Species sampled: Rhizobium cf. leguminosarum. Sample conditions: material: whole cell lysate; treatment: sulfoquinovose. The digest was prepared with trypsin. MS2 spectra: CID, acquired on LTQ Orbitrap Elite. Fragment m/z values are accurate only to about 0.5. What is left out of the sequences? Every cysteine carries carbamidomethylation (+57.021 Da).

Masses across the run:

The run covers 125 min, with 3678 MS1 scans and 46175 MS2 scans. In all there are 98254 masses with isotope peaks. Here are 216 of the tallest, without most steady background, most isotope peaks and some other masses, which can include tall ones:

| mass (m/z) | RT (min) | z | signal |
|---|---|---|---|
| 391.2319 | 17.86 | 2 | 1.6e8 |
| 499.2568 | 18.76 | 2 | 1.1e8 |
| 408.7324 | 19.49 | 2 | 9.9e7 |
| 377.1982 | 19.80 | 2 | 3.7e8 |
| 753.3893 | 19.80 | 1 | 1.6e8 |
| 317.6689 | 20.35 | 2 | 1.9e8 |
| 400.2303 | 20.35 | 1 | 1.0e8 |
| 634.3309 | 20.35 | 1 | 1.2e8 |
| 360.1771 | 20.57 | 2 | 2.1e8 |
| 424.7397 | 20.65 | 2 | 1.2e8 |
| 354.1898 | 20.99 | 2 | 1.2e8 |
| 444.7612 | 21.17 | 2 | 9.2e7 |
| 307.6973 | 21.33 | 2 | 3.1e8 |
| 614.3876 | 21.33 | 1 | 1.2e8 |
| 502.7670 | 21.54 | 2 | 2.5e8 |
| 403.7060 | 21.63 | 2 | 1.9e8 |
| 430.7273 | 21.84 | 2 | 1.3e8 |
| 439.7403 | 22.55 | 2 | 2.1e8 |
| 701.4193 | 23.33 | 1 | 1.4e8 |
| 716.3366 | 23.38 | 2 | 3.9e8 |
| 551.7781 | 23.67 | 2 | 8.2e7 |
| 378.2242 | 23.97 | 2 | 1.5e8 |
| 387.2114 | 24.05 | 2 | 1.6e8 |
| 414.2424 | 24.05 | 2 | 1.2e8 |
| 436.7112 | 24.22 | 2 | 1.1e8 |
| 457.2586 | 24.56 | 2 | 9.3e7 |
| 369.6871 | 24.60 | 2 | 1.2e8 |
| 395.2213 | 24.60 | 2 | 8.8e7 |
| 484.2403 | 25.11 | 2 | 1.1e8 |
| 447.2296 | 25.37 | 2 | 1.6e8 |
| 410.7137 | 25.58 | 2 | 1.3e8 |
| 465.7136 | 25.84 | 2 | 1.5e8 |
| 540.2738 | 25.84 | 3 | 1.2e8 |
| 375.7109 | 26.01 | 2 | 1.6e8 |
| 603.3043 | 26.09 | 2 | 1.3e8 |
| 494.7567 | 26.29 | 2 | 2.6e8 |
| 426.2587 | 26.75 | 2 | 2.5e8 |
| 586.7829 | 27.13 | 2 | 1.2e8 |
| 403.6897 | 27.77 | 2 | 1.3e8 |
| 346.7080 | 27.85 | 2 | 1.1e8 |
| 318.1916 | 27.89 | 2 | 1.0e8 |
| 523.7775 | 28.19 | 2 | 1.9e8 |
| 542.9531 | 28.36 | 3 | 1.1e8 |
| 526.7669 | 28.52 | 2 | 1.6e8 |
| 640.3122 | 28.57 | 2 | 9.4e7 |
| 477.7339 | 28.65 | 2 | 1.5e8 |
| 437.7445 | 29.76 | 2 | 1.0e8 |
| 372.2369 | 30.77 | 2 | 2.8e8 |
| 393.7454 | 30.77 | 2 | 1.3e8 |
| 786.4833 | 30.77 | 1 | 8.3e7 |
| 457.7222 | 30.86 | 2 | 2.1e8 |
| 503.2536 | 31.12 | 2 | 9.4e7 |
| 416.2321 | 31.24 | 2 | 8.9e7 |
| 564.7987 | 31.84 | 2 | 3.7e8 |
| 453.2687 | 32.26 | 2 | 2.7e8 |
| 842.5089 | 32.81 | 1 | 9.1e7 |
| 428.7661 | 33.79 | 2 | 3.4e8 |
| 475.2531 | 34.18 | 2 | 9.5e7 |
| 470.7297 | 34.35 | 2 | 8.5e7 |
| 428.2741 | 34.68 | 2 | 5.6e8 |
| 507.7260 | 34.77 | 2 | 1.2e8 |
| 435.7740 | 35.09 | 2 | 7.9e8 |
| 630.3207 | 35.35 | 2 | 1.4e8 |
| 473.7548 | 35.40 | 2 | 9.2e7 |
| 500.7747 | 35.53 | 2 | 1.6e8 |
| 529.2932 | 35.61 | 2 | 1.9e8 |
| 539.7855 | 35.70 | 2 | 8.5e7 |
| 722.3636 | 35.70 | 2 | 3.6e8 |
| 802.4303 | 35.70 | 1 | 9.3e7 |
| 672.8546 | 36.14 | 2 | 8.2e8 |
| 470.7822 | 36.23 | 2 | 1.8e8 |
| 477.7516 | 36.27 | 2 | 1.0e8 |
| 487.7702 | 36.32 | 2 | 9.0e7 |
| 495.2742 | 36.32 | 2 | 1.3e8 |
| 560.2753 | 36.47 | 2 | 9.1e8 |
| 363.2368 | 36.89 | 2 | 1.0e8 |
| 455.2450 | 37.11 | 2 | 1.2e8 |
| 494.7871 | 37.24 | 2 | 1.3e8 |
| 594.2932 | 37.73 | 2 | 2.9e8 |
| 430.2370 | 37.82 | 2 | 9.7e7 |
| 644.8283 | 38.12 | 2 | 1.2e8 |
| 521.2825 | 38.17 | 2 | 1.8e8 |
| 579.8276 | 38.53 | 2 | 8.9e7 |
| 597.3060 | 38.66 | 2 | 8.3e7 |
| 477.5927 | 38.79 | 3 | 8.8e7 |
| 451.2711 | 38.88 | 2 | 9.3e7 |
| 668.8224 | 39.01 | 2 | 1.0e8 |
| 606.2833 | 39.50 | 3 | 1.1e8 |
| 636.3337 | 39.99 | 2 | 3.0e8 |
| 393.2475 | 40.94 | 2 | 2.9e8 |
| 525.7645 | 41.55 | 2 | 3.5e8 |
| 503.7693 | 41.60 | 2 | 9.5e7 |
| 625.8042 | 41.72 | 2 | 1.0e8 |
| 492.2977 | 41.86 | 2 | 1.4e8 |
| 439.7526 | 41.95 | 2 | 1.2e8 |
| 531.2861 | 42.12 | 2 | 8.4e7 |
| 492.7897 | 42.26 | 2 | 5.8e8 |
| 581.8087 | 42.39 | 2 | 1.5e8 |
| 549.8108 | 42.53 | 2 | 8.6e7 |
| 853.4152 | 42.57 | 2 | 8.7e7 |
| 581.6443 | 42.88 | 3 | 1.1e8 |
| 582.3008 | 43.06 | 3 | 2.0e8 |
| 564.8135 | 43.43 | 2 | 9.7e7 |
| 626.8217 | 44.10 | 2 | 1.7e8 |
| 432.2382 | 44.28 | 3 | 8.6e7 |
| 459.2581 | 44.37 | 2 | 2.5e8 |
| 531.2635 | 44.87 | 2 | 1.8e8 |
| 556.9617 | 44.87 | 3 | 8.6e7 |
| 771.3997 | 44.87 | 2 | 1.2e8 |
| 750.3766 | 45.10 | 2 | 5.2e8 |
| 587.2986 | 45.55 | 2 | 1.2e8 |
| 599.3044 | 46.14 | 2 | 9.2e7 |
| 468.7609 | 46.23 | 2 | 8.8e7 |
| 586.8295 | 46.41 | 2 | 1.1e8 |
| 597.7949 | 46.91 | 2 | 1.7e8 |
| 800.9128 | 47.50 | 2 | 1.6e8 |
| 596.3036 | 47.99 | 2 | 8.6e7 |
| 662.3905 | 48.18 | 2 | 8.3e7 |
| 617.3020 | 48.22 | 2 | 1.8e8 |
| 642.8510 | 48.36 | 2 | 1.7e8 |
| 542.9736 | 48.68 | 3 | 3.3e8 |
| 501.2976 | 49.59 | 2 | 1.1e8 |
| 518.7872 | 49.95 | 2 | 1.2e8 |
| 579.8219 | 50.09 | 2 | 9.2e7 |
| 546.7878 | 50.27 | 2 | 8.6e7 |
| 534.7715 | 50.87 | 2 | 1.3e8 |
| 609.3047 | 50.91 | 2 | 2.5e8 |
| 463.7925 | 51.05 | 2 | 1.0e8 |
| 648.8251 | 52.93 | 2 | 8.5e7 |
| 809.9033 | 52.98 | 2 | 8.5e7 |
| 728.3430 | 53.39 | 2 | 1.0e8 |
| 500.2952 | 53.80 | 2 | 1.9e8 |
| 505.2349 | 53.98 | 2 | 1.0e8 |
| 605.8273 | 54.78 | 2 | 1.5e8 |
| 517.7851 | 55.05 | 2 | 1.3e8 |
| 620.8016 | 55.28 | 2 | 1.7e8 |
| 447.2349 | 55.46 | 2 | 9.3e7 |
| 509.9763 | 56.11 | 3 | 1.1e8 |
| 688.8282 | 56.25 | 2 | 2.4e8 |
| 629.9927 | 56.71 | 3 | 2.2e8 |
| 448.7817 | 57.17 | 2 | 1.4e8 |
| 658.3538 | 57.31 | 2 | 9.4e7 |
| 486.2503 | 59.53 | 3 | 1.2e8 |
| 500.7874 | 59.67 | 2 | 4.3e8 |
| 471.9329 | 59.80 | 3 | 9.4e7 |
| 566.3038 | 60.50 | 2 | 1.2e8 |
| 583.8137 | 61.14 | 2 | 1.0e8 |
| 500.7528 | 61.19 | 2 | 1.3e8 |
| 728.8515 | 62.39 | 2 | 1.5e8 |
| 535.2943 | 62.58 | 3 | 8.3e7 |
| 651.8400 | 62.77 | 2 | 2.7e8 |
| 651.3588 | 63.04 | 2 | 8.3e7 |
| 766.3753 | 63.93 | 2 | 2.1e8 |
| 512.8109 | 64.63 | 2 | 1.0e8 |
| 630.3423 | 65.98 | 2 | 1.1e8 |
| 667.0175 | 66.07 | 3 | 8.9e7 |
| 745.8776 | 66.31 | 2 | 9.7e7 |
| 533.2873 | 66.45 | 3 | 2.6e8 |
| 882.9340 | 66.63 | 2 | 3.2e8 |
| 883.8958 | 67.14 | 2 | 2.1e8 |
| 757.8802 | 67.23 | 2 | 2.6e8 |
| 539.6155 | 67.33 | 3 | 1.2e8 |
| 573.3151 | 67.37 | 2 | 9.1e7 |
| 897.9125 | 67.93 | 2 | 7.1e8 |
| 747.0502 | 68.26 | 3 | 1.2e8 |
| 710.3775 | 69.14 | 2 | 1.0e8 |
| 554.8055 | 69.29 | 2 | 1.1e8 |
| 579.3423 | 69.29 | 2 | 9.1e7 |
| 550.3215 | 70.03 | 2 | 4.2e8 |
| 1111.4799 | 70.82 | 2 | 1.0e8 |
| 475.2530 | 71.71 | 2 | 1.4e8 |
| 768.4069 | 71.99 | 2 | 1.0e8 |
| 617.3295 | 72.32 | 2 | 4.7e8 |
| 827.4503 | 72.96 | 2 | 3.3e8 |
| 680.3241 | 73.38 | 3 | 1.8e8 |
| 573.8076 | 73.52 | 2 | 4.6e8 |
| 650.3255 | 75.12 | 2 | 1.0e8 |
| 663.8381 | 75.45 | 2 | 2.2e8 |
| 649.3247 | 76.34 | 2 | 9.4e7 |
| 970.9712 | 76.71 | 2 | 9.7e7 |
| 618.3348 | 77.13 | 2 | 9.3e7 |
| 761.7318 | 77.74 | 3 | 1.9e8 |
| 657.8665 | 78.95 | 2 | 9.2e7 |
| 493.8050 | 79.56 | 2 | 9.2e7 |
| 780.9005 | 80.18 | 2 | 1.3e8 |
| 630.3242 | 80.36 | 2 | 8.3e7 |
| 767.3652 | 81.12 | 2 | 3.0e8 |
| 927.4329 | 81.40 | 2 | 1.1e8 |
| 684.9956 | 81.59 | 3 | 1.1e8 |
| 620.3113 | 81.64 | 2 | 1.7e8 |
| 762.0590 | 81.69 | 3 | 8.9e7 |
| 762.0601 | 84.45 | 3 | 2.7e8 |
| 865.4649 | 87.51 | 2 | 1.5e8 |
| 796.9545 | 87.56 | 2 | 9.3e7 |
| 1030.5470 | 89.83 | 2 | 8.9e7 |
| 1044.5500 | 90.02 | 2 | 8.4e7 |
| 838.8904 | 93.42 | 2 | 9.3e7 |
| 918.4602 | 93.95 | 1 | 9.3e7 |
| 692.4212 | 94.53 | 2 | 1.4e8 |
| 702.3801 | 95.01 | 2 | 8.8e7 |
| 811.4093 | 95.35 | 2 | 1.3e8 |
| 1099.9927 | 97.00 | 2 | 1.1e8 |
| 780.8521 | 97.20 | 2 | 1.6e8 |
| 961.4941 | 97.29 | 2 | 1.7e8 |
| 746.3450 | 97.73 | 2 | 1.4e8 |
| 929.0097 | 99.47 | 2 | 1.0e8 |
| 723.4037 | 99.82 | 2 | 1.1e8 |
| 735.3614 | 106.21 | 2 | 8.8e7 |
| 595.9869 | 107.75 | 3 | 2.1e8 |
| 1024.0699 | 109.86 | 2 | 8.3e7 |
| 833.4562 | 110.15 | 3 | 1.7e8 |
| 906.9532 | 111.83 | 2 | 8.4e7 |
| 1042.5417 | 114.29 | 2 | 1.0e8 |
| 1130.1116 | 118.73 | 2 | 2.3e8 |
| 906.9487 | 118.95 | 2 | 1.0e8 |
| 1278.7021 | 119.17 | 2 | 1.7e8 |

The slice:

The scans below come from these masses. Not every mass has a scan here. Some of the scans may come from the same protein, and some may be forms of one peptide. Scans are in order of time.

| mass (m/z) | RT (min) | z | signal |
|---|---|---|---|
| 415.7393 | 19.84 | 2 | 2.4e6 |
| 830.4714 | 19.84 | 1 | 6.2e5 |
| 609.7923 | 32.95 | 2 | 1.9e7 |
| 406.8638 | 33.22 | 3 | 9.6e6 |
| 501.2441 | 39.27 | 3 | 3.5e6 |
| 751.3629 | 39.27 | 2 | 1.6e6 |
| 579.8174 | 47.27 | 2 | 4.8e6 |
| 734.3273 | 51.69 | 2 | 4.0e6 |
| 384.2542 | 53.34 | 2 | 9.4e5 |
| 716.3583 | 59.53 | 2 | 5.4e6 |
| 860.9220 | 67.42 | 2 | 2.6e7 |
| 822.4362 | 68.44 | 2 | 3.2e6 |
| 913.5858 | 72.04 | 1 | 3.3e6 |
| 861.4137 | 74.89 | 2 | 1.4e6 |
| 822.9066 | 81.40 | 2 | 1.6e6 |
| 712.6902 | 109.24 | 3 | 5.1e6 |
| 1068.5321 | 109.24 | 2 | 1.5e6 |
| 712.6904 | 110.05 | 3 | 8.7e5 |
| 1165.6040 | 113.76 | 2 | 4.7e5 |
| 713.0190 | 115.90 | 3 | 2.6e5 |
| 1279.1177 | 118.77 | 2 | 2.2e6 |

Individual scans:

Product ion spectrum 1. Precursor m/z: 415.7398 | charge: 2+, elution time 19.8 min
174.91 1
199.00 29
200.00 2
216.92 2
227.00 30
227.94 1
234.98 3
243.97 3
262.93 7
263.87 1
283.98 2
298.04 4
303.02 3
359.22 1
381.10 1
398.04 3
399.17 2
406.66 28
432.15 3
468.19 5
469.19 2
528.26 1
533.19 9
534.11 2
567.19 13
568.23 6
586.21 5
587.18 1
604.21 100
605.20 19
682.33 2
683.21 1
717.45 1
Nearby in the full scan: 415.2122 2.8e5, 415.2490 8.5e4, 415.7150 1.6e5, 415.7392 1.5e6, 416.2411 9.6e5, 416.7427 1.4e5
ID: LIATEQR (confidence 99%)
Protein: ornithine aminotransferase (EHI47_11285, A0A444I3T2, Rhizobium leguminosarum)
Fragment assignments: 199.00 (a2), 227.00 (b2), 298.04 (b3), 303.02 (y2), 399.17 (b4), 406.66 (precursor-18^2+), 432.15 (y3), 528.26 (b5), 533.19 (y4), 534.11 (y4 M+1), 586.21 (y5-18), 604.21 (y5), 605.20 (y5 M+1)

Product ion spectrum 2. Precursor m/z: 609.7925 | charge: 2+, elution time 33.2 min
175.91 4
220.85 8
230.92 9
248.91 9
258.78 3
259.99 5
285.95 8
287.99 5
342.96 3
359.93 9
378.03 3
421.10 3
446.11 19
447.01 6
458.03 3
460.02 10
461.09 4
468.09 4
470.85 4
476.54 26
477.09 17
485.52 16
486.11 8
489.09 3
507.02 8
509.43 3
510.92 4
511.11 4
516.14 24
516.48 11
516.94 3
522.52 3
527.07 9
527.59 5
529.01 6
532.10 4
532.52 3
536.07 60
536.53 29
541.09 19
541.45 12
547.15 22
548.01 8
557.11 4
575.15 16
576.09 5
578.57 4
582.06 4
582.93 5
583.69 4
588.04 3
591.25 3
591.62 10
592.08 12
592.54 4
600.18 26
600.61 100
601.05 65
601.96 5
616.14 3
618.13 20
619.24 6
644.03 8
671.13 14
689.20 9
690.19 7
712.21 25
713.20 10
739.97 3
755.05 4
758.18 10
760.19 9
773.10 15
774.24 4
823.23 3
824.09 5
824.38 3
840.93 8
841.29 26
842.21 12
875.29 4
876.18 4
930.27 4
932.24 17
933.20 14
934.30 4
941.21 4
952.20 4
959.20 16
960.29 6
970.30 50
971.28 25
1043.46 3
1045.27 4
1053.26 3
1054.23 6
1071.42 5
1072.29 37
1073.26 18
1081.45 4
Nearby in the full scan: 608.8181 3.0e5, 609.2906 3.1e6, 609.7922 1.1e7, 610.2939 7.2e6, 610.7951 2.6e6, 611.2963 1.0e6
ID: FTEEHEWLK (confidence 99%)
Protein: Glycine cleavage system H protein (gcvH, A0A1S9GPP2, Rhizobium laguerreae)
Fragment assignments: 230.92 (b2-18), 248.91 (b2), 259.99 (y2), 359.93 (b3-18), 378.03 (b3), 421.10 (y6^2+), 446.11 (y3), 447.01 (y3 M+1), 485.52 (y7^2+), 489.09 (b4-18), 507.02 (b4), 536.07 (y8^2+), 557.11 (y4-18), 575.15 (y4), 576.09 (y4 M+1), 600.61 (precursor-18^2+), 616.14 (a5), 644.03 (b5), 712.21 (y5), 713.20 (y5 M+1), 755.05 (b6-18), 773.10 (b6), 774.24 (b6 M+1), 823.23 (y6-18), 841.29 (y6), 842.21 (y6 M+1), 941.21 (b7-18), 959.20 (b7), 960.29 (b7 M+1), 970.30 (y7), 971.28 (y7 M+1), 1053.26 (y8-18), 1071.42 (y8), 1072.29 (b8), 1073.26 (b8 M+1)

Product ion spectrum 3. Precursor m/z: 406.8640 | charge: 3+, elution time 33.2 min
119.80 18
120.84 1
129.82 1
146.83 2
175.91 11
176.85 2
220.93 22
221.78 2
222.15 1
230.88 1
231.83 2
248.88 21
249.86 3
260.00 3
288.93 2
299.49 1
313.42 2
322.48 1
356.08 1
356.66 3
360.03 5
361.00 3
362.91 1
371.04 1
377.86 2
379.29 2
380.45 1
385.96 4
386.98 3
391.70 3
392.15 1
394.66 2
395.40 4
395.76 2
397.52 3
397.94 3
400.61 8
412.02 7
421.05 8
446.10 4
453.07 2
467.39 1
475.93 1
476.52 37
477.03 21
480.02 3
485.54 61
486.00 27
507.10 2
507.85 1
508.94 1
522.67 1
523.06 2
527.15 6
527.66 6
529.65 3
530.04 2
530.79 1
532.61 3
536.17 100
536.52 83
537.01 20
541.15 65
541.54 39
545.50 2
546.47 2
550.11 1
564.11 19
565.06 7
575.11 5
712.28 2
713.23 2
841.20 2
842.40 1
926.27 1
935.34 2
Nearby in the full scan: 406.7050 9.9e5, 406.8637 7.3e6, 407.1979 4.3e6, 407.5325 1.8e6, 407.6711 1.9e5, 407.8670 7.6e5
The same neutral mass as scan 2, in a different charge state and at about the same time. The peaks in common include scan 2's b2, y2, y3, y4, y6, y6^2+, y7^2+ and y8^2+.
ID: FTEEHEWLK (confidence 99%)
Protein: Glycine cleavage system H protein (gcvH, A0A1S9GPP2, Rhizobium laguerreae)
Fragment assignments: 119.80 (immonium F), 220.93 (a2), 248.88 (b2), 260.00 (y2), 356.66 (y5^2+), 360.03 (b3-18), 421.05 (y6^2+), 446.10 (y3), 477.03 (y7-17^2+ or y7-18^2+), 480.02 (b7^2+), 485.54 (y7^2+), 536.17 (y8^2+), 575.11 (y4), 841.20 (y6)

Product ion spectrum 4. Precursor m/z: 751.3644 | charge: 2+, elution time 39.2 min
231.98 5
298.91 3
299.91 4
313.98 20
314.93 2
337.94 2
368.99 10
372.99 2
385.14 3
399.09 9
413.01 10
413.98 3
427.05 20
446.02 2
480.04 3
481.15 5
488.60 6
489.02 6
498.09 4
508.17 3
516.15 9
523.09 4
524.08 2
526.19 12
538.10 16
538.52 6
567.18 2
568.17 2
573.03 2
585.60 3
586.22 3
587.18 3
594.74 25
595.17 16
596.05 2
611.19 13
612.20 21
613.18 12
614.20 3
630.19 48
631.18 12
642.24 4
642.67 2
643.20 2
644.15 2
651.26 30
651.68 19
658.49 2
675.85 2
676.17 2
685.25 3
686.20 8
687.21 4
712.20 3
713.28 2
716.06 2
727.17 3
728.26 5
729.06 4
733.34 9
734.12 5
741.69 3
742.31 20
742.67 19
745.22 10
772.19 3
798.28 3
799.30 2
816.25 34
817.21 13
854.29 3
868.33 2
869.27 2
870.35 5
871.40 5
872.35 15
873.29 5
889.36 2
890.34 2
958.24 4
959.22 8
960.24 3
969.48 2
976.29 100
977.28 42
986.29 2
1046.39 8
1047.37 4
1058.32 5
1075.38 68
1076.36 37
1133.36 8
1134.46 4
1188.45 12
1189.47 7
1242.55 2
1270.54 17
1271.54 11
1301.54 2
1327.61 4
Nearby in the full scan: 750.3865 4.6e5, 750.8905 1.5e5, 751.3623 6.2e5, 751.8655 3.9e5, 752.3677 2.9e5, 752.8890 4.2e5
ID: AEIIVCADNFHGR (confidence 99%)
Protein: ornithine aminotransferase (EHI47_11285, A0A444I3T2, Rhizobium leguminosarum)
Fragment assignments: 231.98 (y2), 313.98 (b3), 368.99 (y3), 399.09 (a4), 427.05 (b4), 488.60 (y8^2+), 508.17 (b5-18), 516.15 (y4), 526.19 (b5), 538.10 (y9^2+), 594.74 (y10^2+), 612.20 (y5-18), 630.19 (y5), 631.18 (y5 M+1), 651.26 (y11^2+), 686.20 (b6), 687.21 (b6 M+1), 727.17 (y6-18), 728.26 (y6-17), 742.31 (precursor-18^2+), 745.22 (y6), 798.28 (y7-18), 816.25 (y7), 817.21 (y7 M+1), 854.29 (b8-18), 872.35 (b8), 873.29 (b8 M+1), 958.24 (y8-18), 959.22 (y8-17), 960.24 (y8-17 M+1), 976.29 (y8), 977.28 (y8 M+1), 986.29 (b9), 1058.32 (y9-17), 1075.38 (y9), 1076.36 (y9 M+1), 1133.36 (b10), 1134.46 (b10 M+1), 1188.45 (y10), 1189.47 (y10 M+1), 1270.54 (b11), 1271.54 (b11 M+1), 1301.54 (y11), 1327.61 (b12)

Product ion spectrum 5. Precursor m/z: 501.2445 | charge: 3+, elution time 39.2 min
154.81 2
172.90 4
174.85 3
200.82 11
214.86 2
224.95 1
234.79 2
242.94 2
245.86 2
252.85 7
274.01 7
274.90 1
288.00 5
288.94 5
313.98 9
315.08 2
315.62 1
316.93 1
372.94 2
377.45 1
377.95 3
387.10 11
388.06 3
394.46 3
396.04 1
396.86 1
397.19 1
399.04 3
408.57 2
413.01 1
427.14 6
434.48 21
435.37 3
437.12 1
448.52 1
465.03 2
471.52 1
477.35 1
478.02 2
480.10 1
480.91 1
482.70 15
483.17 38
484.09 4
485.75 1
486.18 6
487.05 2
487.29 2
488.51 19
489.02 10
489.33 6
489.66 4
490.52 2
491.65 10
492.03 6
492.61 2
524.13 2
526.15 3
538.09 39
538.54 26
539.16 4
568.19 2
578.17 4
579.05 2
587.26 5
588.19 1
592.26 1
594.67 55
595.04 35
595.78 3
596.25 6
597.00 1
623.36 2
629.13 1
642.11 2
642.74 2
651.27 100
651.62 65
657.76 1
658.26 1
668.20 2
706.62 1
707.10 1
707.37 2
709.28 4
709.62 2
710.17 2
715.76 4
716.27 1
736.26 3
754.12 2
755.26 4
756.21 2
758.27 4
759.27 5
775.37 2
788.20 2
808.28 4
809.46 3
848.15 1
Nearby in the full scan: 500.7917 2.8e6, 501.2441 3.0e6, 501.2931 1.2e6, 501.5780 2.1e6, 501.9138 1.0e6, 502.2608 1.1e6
The same neutral mass as scan 4, in a different charge state and at about the same time. Recurring here: that scan's b3, b4, b5, y8^2+, y9^2+, y10^2+ and y11^2+.
ID: AEIIVCADNFHGR (confidence 99%)
Protein: ornithine aminotransferase (EHI47_11285, A0A444I3T2, Rhizobium leguminosarum)
Fragment assignments: 172.90 (a2), 174.85 (y1), 200.82 (b2), 313.98 (b3), 408.57 (y7^2+), 427.14 (b4), 434.48 (y11^3+), 488.51 (y8^2+), 526.15 (b5), 538.09 (y9^2+), 594.67 (y10^2+), 651.27 (y11^2+), 715.76 (y12^2+)

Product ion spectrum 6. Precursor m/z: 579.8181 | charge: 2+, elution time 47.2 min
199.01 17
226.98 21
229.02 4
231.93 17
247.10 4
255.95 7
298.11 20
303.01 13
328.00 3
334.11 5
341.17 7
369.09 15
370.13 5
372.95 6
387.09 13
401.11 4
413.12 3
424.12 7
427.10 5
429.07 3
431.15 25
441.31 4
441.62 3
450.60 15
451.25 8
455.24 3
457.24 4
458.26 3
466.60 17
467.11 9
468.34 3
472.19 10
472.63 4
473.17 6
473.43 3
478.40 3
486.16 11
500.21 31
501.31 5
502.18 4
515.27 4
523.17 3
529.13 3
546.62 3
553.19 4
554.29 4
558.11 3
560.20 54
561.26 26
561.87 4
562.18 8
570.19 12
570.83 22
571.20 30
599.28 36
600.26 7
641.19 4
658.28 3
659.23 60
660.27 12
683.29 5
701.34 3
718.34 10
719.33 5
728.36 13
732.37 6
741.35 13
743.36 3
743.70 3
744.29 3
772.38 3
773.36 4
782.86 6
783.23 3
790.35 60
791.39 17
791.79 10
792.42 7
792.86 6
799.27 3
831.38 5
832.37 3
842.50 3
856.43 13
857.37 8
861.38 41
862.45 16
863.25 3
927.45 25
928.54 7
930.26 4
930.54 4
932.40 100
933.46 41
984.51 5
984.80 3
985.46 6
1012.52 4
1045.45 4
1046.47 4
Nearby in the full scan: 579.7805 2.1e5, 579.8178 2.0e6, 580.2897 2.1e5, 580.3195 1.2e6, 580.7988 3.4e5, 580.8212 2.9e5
ID: ILAAMVEQAGR (confidence 99%)
Protein: ornithine aminotransferase (EHI47_11285, A0A444I3T2, Rhizobium leguminosarum)
Fragment assignments: 199.01 (a2), 226.98 (b2), 231.93 (y2), 298.11 (b3), 303.01 (y3), 341.17 (a4), 369.09 (b4), 370.13 (b4 M+1), 413.12 (y4-18), 431.15 (y4), 466.60 (y9^2+), 472.19 (a5), 500.21 (b5), 501.31 (b5 M+1), 560.20 (y5), 561.26 (y5 M+1), 571.20 (precursor-18^2+), 599.28 (b6), 600.26 (b6 M+1), 659.23 (y6), 660.27 (y6 M+1), 728.36 (b7), 772.38 (y7-18), 790.35 (y7), 791.39 (y7 M+1), 856.43 (b8), 857.37 (b8 M+1), 861.38 (y8), 862.45 (y8 M+1), 927.45 (b9), 928.54 (b9 M+1), 932.40 (y9), 933.46 (y9 M+1), 984.51 (b10), 1045.45 (y10)

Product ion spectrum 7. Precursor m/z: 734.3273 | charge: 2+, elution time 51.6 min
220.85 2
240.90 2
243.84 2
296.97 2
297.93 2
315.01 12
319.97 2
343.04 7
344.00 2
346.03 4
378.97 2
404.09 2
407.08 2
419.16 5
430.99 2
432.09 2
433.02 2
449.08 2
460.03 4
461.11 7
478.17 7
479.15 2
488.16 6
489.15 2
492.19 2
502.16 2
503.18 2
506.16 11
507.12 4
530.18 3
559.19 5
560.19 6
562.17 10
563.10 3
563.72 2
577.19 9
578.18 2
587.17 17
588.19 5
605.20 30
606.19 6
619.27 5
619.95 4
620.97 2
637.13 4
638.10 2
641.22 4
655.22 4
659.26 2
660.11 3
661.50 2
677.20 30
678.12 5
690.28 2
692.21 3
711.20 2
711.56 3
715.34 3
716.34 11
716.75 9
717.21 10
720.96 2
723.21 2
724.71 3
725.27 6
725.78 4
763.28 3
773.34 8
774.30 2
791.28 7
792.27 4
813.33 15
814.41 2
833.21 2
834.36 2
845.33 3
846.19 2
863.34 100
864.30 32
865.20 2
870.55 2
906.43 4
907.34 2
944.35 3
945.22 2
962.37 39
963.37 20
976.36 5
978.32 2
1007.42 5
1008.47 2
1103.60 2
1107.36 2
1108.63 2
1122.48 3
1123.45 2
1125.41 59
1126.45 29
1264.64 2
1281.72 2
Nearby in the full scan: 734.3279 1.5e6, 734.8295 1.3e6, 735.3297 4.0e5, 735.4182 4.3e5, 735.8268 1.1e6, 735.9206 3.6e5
ID: GEGVYVWDTDGNR (confidence 99%)
Protein: ornithine aminotransferase (EHI47_11285, A0A444I3T2, Rhizobium leguminosarum)
Fragment assignments: 315.01 (a4), 343.04 (b4), 346.03 (y3), 461.11 (y4), 478.17 (a5), 488.16 (b5-18), 489.15 (b5-18 M+1), 506.16 (b5), 507.12 (b5 M+1), 562.17 (y5), 563.10 (y5 M+1), 577.19 (a6), 587.17 (b6-18), 588.19 (b6-18 M+1), 605.20 (b6), 606.19 (b6 M+1), 641.22 (y11^2+), 659.26 (y6-18), 677.20 (y6), 678.12 (y6 M+1), 725.27 (precursor-18^2+), 763.28 (a7), 773.34 (b7-18), 774.30 (b7-18 M+1), 791.28 (b7), 792.27 (b7 M+1), 845.33 (y7-18), 863.34 (y7), 864.30 (y7 M+1), 906.43 (b8), 907.34 (b8 M+1), 944.35 (y8-18), 962.37 (y8), 963.37 (y8 M+1), 1007.42 (b9), 1008.47 (b9 M+1), 1122.48 (b10), 1125.41 (y9), 1126.45 (y9 M+1)

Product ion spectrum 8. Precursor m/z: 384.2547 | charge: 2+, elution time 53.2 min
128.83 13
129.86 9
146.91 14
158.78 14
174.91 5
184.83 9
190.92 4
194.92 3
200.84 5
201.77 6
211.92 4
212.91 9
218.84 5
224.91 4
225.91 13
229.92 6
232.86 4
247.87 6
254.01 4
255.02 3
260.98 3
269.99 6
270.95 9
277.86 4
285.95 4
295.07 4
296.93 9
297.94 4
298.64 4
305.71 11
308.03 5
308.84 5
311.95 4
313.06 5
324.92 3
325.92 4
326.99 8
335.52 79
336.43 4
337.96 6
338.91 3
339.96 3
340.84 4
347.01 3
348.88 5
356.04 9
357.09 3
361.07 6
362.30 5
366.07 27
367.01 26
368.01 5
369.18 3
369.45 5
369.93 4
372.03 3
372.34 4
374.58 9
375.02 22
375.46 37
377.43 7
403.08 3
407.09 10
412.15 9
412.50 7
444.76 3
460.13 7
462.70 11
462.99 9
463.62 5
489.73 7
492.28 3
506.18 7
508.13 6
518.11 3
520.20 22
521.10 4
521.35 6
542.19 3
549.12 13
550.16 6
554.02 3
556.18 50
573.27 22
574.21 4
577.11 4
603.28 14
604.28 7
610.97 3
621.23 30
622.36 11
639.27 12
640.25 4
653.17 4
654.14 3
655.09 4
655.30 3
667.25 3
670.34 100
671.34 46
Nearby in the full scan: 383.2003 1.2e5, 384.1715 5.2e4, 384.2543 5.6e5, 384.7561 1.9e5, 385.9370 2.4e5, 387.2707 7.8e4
ID: PPLVITK (confidence 98%)
Protein: ornithine aminotransferase (EHI47_11285, A0A444I3T2, Rhizobium leguminosarum)
Fragment assignments: 146.91 (y1), 194.92 (b2), 308.03 (b3), 335.52 (y6^2+), 361.07 (y3), 375.46 (precursor-18^2+), 407.09 (b4), 520.20 (b5), 521.10 (b5 M+1), 573.27 (y5), 574.21 (y5 M+1), 603.28 (b6-18), 604.28 (b6-18 M+1), 621.23 (b6), 622.36 (b6 M+1), 670.34 (y6), 671.34 (y6 M+1)

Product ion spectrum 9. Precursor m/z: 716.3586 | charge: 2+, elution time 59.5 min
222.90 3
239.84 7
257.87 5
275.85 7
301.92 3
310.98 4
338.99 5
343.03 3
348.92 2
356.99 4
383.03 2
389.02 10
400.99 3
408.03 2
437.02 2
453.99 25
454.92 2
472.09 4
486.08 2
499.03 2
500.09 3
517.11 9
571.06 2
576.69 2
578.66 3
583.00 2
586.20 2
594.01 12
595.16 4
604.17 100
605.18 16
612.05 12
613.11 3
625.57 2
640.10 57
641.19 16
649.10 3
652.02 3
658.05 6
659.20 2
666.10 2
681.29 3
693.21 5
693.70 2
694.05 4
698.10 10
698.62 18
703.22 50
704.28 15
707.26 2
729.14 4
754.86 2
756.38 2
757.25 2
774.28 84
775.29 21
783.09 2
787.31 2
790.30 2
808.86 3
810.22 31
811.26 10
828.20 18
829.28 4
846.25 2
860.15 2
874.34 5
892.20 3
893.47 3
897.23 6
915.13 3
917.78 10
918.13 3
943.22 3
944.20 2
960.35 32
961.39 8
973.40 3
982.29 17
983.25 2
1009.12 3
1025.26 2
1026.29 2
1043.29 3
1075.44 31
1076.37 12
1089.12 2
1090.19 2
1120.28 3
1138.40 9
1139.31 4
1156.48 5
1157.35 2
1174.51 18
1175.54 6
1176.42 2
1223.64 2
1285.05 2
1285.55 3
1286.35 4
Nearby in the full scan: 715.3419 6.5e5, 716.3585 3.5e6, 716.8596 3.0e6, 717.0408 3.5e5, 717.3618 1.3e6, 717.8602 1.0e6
ID: EQVDWAVSQIEK (confidence 99%)
Protein: ornithine aminotransferase (EHI47_11285, A0A444I3T2, Rhizobium leguminosarum)
Fragment assignments: 257.87 (b2), 338.99 (b3-18), 356.99 (b3), 389.02 (y3), 453.99 (b4-18), 454.92 (b4-18 M+1), 472.09 (b4), 500.09 (y4-17), 517.11 (y4), 586.20 (y5-18), 604.17 (y5), 605.18 (y5 M+1), 640.10 (b5-18), 658.05 (b5), 659.20 (b5 M+1), 703.22 (y6), 704.28 (y6 M+1), 729.14 (b6), 757.25 (y7-17), 774.28 (y7), 775.29 (y7 M+1), 810.22 (b7-18), 828.20 (b7), 829.28 (b7 M+1), 897.23 (b8-18), 960.35 (y8), 961.39 (y8 M+1), 1025.26 (b9-18), 1043.29 (b9), 1075.44 (y9), 1076.37 (y9 M+1), 1138.40 (b10-18), 1174.51 (y10), 1175.54 (y10 M+1)

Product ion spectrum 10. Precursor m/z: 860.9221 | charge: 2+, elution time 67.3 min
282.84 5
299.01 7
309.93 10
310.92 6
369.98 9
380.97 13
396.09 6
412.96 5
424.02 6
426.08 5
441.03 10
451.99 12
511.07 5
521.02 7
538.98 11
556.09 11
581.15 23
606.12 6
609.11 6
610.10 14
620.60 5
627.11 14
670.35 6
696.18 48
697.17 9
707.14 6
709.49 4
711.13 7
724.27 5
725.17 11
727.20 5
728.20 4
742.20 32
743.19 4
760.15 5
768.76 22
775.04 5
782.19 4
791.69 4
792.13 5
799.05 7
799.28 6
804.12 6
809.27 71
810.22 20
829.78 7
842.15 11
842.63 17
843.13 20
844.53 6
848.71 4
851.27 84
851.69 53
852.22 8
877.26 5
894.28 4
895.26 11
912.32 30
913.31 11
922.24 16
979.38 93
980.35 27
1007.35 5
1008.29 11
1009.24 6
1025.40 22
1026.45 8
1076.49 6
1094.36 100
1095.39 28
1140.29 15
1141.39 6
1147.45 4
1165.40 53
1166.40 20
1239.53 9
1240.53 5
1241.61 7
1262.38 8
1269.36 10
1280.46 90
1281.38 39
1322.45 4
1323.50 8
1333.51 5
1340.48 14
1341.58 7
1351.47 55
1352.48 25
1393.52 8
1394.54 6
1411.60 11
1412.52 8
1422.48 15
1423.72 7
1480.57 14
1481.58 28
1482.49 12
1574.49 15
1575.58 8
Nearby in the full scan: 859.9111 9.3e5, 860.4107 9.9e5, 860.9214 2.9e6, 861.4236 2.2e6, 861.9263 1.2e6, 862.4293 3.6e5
ID: LANAADADGLLDEAAYK (confidence 99%)
Protein: Glycine cleavage system H protein (gcvH, A0A1S9GPP2, Rhizobium laguerreae)
Fragment assignments: 299.01 (b3), 309.93 (y2), 369.98 (b4), 380.97 (y3), 424.02 (b5-17), 441.03 (b5), 451.99 (y4), 556.09 (b6), 581.15 (y5), 609.11 (b7-18), 610.10 (b7-17), 627.11 (b7), 696.18 (y6), 697.17 (y6 M+1), 724.27 (b8-18), 725.17 (b8-17), 742.20 (b8), 743.19 (b8 M+1), 768.76 (y15^2+), 782.19 (b9-17), 799.28 (b9), 809.27 (y7), 810.22 (y7 M+1), 851.69 (precursor-18^2+), 894.28 (b10-18), 895.26 (b10-17), 912.32 (b10), 913.31 (b10 M+1), 922.24 (y8), 979.38 (y9), 980.35 (y9 M+1), 1007.35 (b11-18), 1008.29 (b11-17), 1009.24 (b11-17 M+1), 1025.40 (b11), 1026.45 (b11 M+1), 1076.49 (y10-18), 1094.36 (y10), 1095.39 (y10 M+1), 1140.29 (b12), 1141.39 (b12 M+1), 1147.45 (y11-18), 1165.40 (y11), 1166.40 (y11 M+1), 1262.38 (y12-18), 1269.36 (b13), 1280.46 (y12), 1281.38 (y12 M+1), 1322.45 (b14-18), 1323.50 (b14-17), 1333.51 (y13-18), 1340.48 (b14), 1341.58 (b14 M+1), 1351.47 (y13), 1352.48 (y13 M+1), 1393.52 (b15-18), 1411.60 (b15), 1412.52 (b15 M+1), 1422.48 (y14), 1574.49 (b16), 1575.58 (b16 M+1)

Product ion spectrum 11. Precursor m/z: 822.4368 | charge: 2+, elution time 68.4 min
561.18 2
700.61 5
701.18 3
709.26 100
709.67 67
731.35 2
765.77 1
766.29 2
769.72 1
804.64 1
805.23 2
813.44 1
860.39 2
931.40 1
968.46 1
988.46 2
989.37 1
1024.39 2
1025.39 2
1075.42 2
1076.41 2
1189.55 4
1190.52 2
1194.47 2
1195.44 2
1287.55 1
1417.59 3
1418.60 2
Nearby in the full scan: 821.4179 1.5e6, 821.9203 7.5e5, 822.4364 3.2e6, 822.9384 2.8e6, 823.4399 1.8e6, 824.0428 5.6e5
ID: ILPMNSGAEAVETAIK (confidence 99%)
Protein: ornithine aminotransferase (EHI47_11285, A0A444I3T2, Rhizobium leguminosarum)
Fragment assignments: 709.26 (y14^2+), 731.35 (y7), 988.46 (y10), 989.37 (y10 M+1), 1075.42 (y11), 1076.41 (y11 M+1), 1189.55 (y12), 1190.52 (y12 M+1), 1417.59 (y14), 1418.60 (y14 M+1)

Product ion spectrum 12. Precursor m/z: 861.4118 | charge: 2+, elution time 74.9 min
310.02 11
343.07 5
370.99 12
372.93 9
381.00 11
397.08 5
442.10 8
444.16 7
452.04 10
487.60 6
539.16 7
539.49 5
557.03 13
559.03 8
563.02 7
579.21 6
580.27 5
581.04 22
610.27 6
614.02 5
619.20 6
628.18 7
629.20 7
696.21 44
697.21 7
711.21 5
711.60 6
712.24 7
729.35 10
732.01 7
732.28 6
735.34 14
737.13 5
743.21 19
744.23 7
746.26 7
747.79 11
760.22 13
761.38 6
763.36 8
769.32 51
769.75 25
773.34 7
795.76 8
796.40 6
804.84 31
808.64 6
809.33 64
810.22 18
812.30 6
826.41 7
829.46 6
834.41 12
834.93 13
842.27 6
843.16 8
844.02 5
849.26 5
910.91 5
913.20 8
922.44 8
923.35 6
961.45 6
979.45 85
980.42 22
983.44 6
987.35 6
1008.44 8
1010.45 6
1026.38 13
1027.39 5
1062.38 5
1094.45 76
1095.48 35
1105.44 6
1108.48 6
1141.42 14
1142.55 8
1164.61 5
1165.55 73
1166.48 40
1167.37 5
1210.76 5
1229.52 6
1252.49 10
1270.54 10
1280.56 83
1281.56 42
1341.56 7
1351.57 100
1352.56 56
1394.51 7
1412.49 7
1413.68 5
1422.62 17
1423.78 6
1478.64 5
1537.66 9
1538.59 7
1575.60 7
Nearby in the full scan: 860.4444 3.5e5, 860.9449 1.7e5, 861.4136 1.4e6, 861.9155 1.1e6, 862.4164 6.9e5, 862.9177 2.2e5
Compared with scan 10, the neutral mass is about 0.98 Da heavier. Shared peaks include that scan's y7, y8, y9, y10, y11, y12, y13 and y14.
ID: LAN[+0.9840]AADADGLLDEAAYK (confidence 95%)
Protein: Glycine cleavage system H protein (gcvH, A0A1S9GPP2, Rhizobium laguerreae)
Fragment assignments: 310.02 (y2), 343.07 (a4), 370.99 (b4), 381.00 (y3), 442.10 (b5), 452.04 (y4), 539.16 (b6-18), 557.03 (b6), 581.04 (y5), 610.27 (b7-18), 628.18 (b7), 696.21 (y6), 697.21 (y6 M+1), 743.21 (b8), 744.23 (b8 M+1), 760.22 (y15-18^2+), 769.32 (y15^2+), 804.84 (y16^2+), 809.33 (y7), 810.22 (y7 M+1), 913.20 (b10), 922.44 (y8), 923.35 (y8 M+1), 961.45 (y9-18), 979.45 (y9), 980.42 (y9 M+1), 1008.44 (b11-18), 1026.38 (b11), 1027.39 (b11 M+1), 1094.45 (y10), 1095.48 (y10 M+1), 1141.42 (b12), 1142.55 (b12 M+1), 1165.55 (y11), 1166.48 (y11 M+1), 1252.49 (b13-18), 1270.54 (b13), 1280.56 (y12), 1281.56 (y12 M+1), 1341.56 (b14), 1351.57 (y13), 1352.56 (y13 M+1), 1394.51 (b15-18), 1412.49 (b15), 1413.68 (b15 M+1), 1422.62 (y14), 1423.78 (y14 M+1), 1537.66 (y15), 1538.59 (y15 M+1), 1575.60 (b16)

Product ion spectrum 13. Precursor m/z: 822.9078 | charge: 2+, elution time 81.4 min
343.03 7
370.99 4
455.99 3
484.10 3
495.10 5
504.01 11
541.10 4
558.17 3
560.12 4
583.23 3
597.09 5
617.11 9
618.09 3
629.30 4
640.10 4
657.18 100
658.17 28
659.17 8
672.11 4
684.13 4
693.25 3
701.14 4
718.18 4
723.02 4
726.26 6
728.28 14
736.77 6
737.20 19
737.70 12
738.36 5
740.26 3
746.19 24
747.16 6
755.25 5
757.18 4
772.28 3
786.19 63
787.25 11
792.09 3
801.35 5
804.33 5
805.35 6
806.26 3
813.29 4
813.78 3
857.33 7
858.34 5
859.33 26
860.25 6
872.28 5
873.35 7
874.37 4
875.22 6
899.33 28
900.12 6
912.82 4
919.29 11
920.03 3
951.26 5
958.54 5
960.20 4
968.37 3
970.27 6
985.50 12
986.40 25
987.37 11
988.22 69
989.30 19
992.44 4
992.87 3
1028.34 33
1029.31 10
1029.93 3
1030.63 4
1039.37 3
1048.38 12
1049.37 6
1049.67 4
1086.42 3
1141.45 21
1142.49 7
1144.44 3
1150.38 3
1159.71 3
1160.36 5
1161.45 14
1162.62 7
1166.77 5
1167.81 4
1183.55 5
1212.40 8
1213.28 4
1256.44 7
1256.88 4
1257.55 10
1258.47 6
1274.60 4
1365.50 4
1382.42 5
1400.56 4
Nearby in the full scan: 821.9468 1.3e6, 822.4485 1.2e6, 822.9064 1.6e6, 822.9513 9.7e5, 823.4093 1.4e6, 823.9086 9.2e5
ID: GLMMAIELEPEAGGAR (confidence 99%)
Protein: ornithine aminotransferase (EHI47_11285, A0A444I3T2, Rhizobium leguminosarum)
Fragment assignments: 343.03 (y4-17), 504.01 (b5), 560.12 (y6), 617.11 (b6), 618.09 (b6 M+1), 657.18 (y7), 658.17 (y7 M+1), 718.18 (a7), 728.28 (b7-18), 737.70 (y14^2+), 746.19 (b7), 747.16 (b7 M+1), 786.19 (y8), 787.25 (y8 M+1), 859.33 (b8), 860.25 (b8 M+1), 899.33 (y9), 970.27 (b9-18), 988.22 (b9), 989.30 (b9 M+1), 1028.34 (y10), 1029.31 (y10 M+1), 1141.45 (y11), 1142.49 (y11 M+1), 1212.40 (y12), 1213.28 (y12 M+1)

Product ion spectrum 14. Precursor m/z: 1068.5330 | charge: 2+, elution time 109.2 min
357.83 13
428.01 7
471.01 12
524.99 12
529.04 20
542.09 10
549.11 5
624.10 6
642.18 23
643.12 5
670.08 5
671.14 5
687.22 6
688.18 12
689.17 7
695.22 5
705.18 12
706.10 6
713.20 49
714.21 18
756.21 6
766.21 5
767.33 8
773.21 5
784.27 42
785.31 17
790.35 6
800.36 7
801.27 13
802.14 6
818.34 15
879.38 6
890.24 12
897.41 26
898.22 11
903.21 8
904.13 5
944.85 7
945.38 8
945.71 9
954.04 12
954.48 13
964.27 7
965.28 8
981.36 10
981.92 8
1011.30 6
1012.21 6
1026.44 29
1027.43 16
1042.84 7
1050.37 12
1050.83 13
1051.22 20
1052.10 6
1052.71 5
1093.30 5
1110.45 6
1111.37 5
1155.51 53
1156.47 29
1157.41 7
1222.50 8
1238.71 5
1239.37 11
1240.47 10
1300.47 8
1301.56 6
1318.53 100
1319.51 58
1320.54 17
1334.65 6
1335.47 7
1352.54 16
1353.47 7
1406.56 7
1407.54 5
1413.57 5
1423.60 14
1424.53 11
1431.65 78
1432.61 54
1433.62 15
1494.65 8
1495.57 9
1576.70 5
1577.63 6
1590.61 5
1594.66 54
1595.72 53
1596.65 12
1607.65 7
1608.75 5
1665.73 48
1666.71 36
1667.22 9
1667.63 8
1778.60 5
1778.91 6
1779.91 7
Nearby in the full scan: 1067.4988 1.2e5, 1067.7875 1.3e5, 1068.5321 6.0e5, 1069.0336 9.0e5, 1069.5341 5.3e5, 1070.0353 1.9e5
ID: NDQLAYLYEELAALTGSHK (confidence 99%)
Protein: ornithine aminotransferase (EHI47_11285, A0A444I3T2, Rhizobium leguminosarum)
Fragment assignments: 428.01 (y4), 471.01 (b4), 524.99 (b5-17), 529.04 (y5), 542.09 (b5), 642.18 (y6), 643.12 (y6 M+1), 687.22 (b6-18), 688.18 (b6-17), 689.17 (b6-17 M+1), 695.22 (y7-18), 705.18 (b6), 706.10 (b6 M+1), 713.20 (y7), 714.21 (y7 M+1), 766.21 (y8-18), 767.33 (y8-17), 784.27 (y8), 785.31 (y8 M+1), 790.35 (a7), 800.36 (b7-18), 801.27 (b7-17), 802.14 (b7-17 M+1), 818.34 (b7), 879.38 (y9-18), 897.41 (y9), 898.22 (y9 M+1), 954.04 (y17^2+), 964.27 (b8-17), 981.36 (b8), 1026.44 (y10), 1027.43 (y10 M+1), 1093.30 (b9-17), 1110.45 (b9), 1111.37 (b9 M+1), 1155.51 (y11), 1156.47 (y11 M+1), 1222.50 (b10-17), 1239.37 (b10), 1240.47 (b10 M+1), 1300.47 (y12-18), 1318.53 (y12), 1319.51 (y12 M+1), 1334.65 (b11-18), 1335.47 (b11-17), 1352.54 (b11), 1353.47 (b11 M+1), 1406.56 (b12-17), 1407.54 (b12-17 M+1), 1413.57 (y13-18), 1423.60 (b12), 1424.53 (b12 M+1), 1431.65 (y13), 1432.61 (y13 M+1), 1494.65 (b13), 1576.70 (y14-18), 1577.63 (y14-17), 1590.61 (b14-17), 1594.66 (y14), 1595.72 (y14 M+1), 1607.65 (b14), 1608.75 (b14 M+1), 1665.73 (y15), 1666.71 (y15 M+1), 1778.91 (y16), 1779.91 (y16 M+1)

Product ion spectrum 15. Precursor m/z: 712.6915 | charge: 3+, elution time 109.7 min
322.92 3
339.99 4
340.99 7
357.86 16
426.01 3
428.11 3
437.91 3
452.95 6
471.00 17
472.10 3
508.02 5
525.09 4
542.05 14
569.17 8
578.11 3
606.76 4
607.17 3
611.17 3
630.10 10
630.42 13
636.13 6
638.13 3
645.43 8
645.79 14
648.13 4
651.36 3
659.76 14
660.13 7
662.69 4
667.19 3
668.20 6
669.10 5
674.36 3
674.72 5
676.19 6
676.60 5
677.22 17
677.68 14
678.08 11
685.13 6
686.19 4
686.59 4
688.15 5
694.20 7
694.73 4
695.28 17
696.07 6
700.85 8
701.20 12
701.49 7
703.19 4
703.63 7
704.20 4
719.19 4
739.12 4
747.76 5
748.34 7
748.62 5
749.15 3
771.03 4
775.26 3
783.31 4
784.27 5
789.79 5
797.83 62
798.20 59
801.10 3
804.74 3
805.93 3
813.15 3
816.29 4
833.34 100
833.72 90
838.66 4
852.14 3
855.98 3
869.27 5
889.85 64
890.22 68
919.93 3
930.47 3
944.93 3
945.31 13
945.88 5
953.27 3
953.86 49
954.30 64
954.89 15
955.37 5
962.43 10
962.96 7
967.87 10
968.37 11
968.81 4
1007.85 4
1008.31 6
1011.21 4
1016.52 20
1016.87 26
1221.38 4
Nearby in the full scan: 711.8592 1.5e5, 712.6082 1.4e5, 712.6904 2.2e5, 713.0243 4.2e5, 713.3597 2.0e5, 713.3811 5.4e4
The same neutral mass as scan 14, at another charge and at about the same time. Recurring here: that scan's b4, b5, y4, y8 and y17^2+.
ID: NDQLAYLYEELAALTGSHK (confidence 99%)
Protein: ornithine aminotransferase (EHI47_11285, A0A444I3T2, Rhizobium leguminosarum)
Fragment assignments: 357.86 (b3), 428.11 (y4), 471.00 (b4), 472.10 (b4 M+1), 542.05 (b5), 569.17 (y11-18^2+), 659.76 (y12^2+), 677.22 (b11^2+ or a6), 695.28 (y7-18), 784.27 (y8), 797.83 (y14^2+), 833.34 (y15^2+), 890.22 (y16^2+), 945.31 (y17-17^2+ or y17-18^2+), 954.30 (y17^2+)

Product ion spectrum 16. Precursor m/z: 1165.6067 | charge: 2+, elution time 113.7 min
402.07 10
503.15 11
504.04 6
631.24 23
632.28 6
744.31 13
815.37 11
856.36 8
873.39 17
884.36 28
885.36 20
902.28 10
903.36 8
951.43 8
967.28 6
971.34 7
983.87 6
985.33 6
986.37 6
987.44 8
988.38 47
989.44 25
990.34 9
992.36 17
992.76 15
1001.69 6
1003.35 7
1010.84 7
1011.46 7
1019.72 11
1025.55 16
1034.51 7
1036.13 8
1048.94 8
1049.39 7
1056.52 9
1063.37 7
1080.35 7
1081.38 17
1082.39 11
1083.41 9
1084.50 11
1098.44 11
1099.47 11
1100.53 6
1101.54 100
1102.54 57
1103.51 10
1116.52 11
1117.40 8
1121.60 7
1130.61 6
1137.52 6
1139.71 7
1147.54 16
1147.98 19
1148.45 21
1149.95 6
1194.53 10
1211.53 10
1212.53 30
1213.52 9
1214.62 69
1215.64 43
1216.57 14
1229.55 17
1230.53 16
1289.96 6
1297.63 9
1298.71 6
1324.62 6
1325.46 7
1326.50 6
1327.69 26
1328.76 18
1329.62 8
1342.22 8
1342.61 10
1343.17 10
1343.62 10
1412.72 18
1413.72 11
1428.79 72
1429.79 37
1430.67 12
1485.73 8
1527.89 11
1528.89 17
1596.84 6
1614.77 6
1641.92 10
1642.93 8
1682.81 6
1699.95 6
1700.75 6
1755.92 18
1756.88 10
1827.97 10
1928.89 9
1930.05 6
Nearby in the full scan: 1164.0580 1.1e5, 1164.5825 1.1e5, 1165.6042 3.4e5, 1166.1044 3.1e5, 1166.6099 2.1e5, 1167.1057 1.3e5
ID: ELCTANNVTLILDEIQTGLGR (confidence 99%)
Protein: ornithine aminotransferase (EHI47_11285, A0A444I3T2, Rhizobium leguminosarum)
Fragment assignments: 402.07 (y4), 503.15 (y5), 631.24 (y6), 632.28 (y6 M+1), 744.31 (y7), 856.36 (y8-17), 873.39 (y8), 884.36 (b8-18), 902.28 (b8), 971.34 (y9-17), 985.33 (b9-18), 986.37 (b9-17), 988.38 (y9), 989.44 (y9 M+1), 1003.35 (b9), 1084.50 (y10-17), 1098.44 (b10-18), 1101.54 (y10), 1102.54 (y10 M+1), 1116.52 (b10), 1117.40 (b10 M+1), 1211.53 (b11-18), 1212.53 (b11-17), 1213.52 (b11-17 M+1), 1214.62 (y11), 1215.64 (y11 M+1), 1229.55 (b11), 1230.53 (b11 M+1), 1324.62 (b12-18), 1327.69 (y12), 1328.76 (y12 M+1), 1342.61 (b12), 1428.79 (y13), 1429.79 (y13 M+1), 1527.89 (y14), 1641.92 (y15), 1642.93 (y15 M+1), 1682.81 (b15-17), 1699.95 (b15), 1700.75 (b15 M+1), 1755.92 (y16), 1756.88 (y16 M+1), 1827.97 (b16), 1928.89 (b17), 1930.05 (b17 M+1)

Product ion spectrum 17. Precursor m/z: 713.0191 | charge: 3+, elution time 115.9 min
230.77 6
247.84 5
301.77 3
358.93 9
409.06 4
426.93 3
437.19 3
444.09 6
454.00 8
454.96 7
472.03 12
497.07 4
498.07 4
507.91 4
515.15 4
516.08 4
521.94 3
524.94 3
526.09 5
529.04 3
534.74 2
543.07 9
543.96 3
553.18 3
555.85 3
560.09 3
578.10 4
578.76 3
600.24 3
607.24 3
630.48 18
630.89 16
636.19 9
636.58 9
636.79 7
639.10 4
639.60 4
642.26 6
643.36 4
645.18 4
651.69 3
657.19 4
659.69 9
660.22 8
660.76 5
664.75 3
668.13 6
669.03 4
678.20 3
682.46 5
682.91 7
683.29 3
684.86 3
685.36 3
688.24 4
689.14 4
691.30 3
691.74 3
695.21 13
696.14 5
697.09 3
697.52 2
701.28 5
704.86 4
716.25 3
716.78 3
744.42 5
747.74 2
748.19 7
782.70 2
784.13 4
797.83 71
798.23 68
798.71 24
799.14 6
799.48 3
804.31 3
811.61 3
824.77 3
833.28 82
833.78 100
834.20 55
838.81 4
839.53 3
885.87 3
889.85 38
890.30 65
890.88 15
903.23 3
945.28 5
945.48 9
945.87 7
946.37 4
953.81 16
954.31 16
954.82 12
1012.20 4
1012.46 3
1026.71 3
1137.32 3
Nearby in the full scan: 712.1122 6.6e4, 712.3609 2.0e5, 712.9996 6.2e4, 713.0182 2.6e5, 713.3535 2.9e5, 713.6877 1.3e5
Against scan 15, the neutral mass is about 0.98 Da heavier. The peaks in common include that scan's y12^2+, y14^2+, y15^2+, y16^2+ and y17^2+.
ID: N[+0.9840]DQLAYLYEELAALTGSHK (confidence 60%) or NDQ[+0.9840]LAYLYEELAALTGSHK (confidence 30%)
The fragments leave the site open.
Protein: ornithine aminotransferase (EHI47_11285, A0A444I3T2, Rhizobium leguminosarum)
Fragment assignments for the first candidate: 358.93 (b3), 472.03 (b4), 529.04 (y5), 543.07 (b5), 543.96 (b5 M+1), 630.48 (y17-18^3+), 636.58 (y17^3+), 642.26 (y6), 659.69 (y12^2+), 695.21 (y7-18), 696.14 (y7-18 M+1), 797.83 (y14^2+), 833.78 (y15^2+), 890.30 (y16^2+), 945.48 (y17-17^2+ or y17-18^2+), 953.81 (y17^2+)

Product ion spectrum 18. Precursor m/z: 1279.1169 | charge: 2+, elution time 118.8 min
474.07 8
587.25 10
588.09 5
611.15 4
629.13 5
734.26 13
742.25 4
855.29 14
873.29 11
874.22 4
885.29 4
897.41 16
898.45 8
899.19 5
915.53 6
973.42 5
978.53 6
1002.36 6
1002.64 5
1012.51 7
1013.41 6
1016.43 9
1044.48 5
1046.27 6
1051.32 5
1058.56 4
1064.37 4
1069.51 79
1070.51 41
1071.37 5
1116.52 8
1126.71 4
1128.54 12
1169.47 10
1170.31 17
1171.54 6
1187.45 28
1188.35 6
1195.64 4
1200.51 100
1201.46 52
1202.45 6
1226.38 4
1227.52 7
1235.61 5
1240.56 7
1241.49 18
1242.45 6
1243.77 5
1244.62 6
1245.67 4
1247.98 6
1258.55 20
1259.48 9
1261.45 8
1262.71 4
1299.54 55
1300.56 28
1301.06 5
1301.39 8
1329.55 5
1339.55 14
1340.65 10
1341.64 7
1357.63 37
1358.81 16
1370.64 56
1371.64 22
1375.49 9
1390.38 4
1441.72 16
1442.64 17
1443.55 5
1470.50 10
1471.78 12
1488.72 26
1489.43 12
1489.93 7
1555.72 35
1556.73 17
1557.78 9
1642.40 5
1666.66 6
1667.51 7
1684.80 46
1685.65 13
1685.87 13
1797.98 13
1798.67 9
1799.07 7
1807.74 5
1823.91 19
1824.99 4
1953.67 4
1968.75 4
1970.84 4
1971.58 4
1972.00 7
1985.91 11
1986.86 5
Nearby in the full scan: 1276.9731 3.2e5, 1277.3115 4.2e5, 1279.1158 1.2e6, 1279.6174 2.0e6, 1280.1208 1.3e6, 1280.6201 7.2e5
ID: VLTEEGMIENAAVMGDYFLEGLR (confidence 50%) or VLTEEGMIENAAVMGDYFIEGLR (confidence 50%)
Leucine and isoleucine cannot be told apart here.
Protein: ornithine aminotransferase (EHI47_11285, A0A444I3T2, Rhizobium leguminosarum)
Fragment assignments for the first candidate: 587.25 (y5), 588.09 (y5 M+1), 734.26 (y6), 742.25 (b7-18), 855.29 (b8-18), 873.29 (b8), 874.22 (b8 M+1), 897.41 (y7), 898.45 (y7 M+1), 1002.36 (b9), 1012.51 (y8), 1013.41 (y8 M+1), 1069.51 (y9), 1070.51 (y9 M+1), 1116.52 (b10), 1169.47 (b11-18), 1187.45 (b11), 1188.35 (b11 M+1), 1200.51 (y10), 1201.46 (y10 M+1), 1240.56 (b12-18), 1241.49 (b12-17), 1242.45 (b12-17 M+1), 1258.55 (b12), 1259.48 (b12 M+1), 1299.54 (y11), 1300.56 (y11 M+1), 1339.55 (b13-18), 1357.63 (b13), 1358.81 (b13 M+1), 1370.64 (y12), 1371.64 (y12 M+1), 1441.72 (y13), 1442.64 (y13 M+1), 1488.72 (b14), 1555.72 (y14), 1556.73 (y14 M+1), 1666.66 (y15-18), 1667.51 (y15-18 M+1), 1684.80 (y15), 1685.65 (y15 M+1), 1797.98 (y16), 1823.91 (b17), 1824.99 (b17 M+1), 1970.84 (b18), 1985.91 (y18), 1986.86 (y18 M+1)

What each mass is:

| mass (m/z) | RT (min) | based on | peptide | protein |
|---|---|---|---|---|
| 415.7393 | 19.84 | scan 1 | LIATEQR | ornithine aminotransferase (A0A444I3T2) |
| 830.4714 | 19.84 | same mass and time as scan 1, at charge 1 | LIATEQR | ornithine aminotransferase (A0A444I3T2) |
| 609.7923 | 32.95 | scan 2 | FTEEHEWLK | gcvH |
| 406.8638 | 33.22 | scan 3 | FTEEHEWLK | gcvH |
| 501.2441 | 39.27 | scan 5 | AEIIVCADNFHGR | ornithine aminotransferase (A0A444I3T2) |
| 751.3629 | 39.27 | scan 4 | AEIIVCADNFHGR | ornithine aminotransferase (A0A444I3T2) |
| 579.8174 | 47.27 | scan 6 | ILAAMVEQAGR | ornithine aminotransferase (A0A444I3T2) |
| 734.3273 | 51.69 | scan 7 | GEGVYVWDTDGNR | ornithine aminotransferase (A0A444I3T2) |
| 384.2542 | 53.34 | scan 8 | PPLVITK | ornithine aminotransferase (A0A444I3T2) |
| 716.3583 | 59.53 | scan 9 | EQVDWAVSQIEK | ornithine aminotransferase (A0A444I3T2) |
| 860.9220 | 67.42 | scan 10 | LANAADADGLLDEAAYK | gcvH |
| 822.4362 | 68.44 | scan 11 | ILPMNSGAEAVETAIK | ornithine aminotransferase (A0A444I3T2) |
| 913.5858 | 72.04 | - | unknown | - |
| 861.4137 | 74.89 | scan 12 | LAN[+0.9840]AADADGLLDEAAYK | gcvH |
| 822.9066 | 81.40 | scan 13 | GLMMAIELEPEAGGAR | ornithine aminotransferase (A0A444I3T2) |
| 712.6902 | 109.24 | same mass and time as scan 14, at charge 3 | NDQLAYLYEELAALTGSHK | ornithine aminotransferase (A0A444I3T2) |
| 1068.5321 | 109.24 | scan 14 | NDQLAYLYEELAALTGSHK | ornithine aminotransferase (A0A444I3T2) |
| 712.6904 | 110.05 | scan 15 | NDQLAYLYEELAALTGSHK | ornithine aminotransferase (A0A444I3T2) |
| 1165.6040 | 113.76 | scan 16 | ELCTANNVTLILDEIQTGLGR | ornithine aminotransferase (A0A444I3T2) |
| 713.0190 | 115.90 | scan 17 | N[+0.9840]DQLAYLYEELAALTGSHK (site uncertain) | ornithine aminotransferase (A0A444I3T2) |
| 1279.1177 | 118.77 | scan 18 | VLTEEGMIENAAVMGDYFLEGLR (I or L uncertain) | ornithine aminotransferase (A0A444I3T2) |

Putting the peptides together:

- Scans 1, 4, 5, 6, 7, 8, 9, 11, 13, 14, 15, 16, 17 and 18: 11 peptides of ornithine aminotransferase (EHI47_11285, A0A444I3T2, Rhizobium leguminosarum). These scans cover residues 7-13, 29-41, 61-71, 81-115, 132-144, 214-234, 302-324, 338-353 and 378-396 of its 399 residues.
- Scans 2, 3, 10 and 12: 2 peptides of Glycine cleavage system H protein (gcvH, A0A1S9GPP2, Rhizobium laguerreae). These scans cover residues 4-12 and 100-116 of its 120 residues.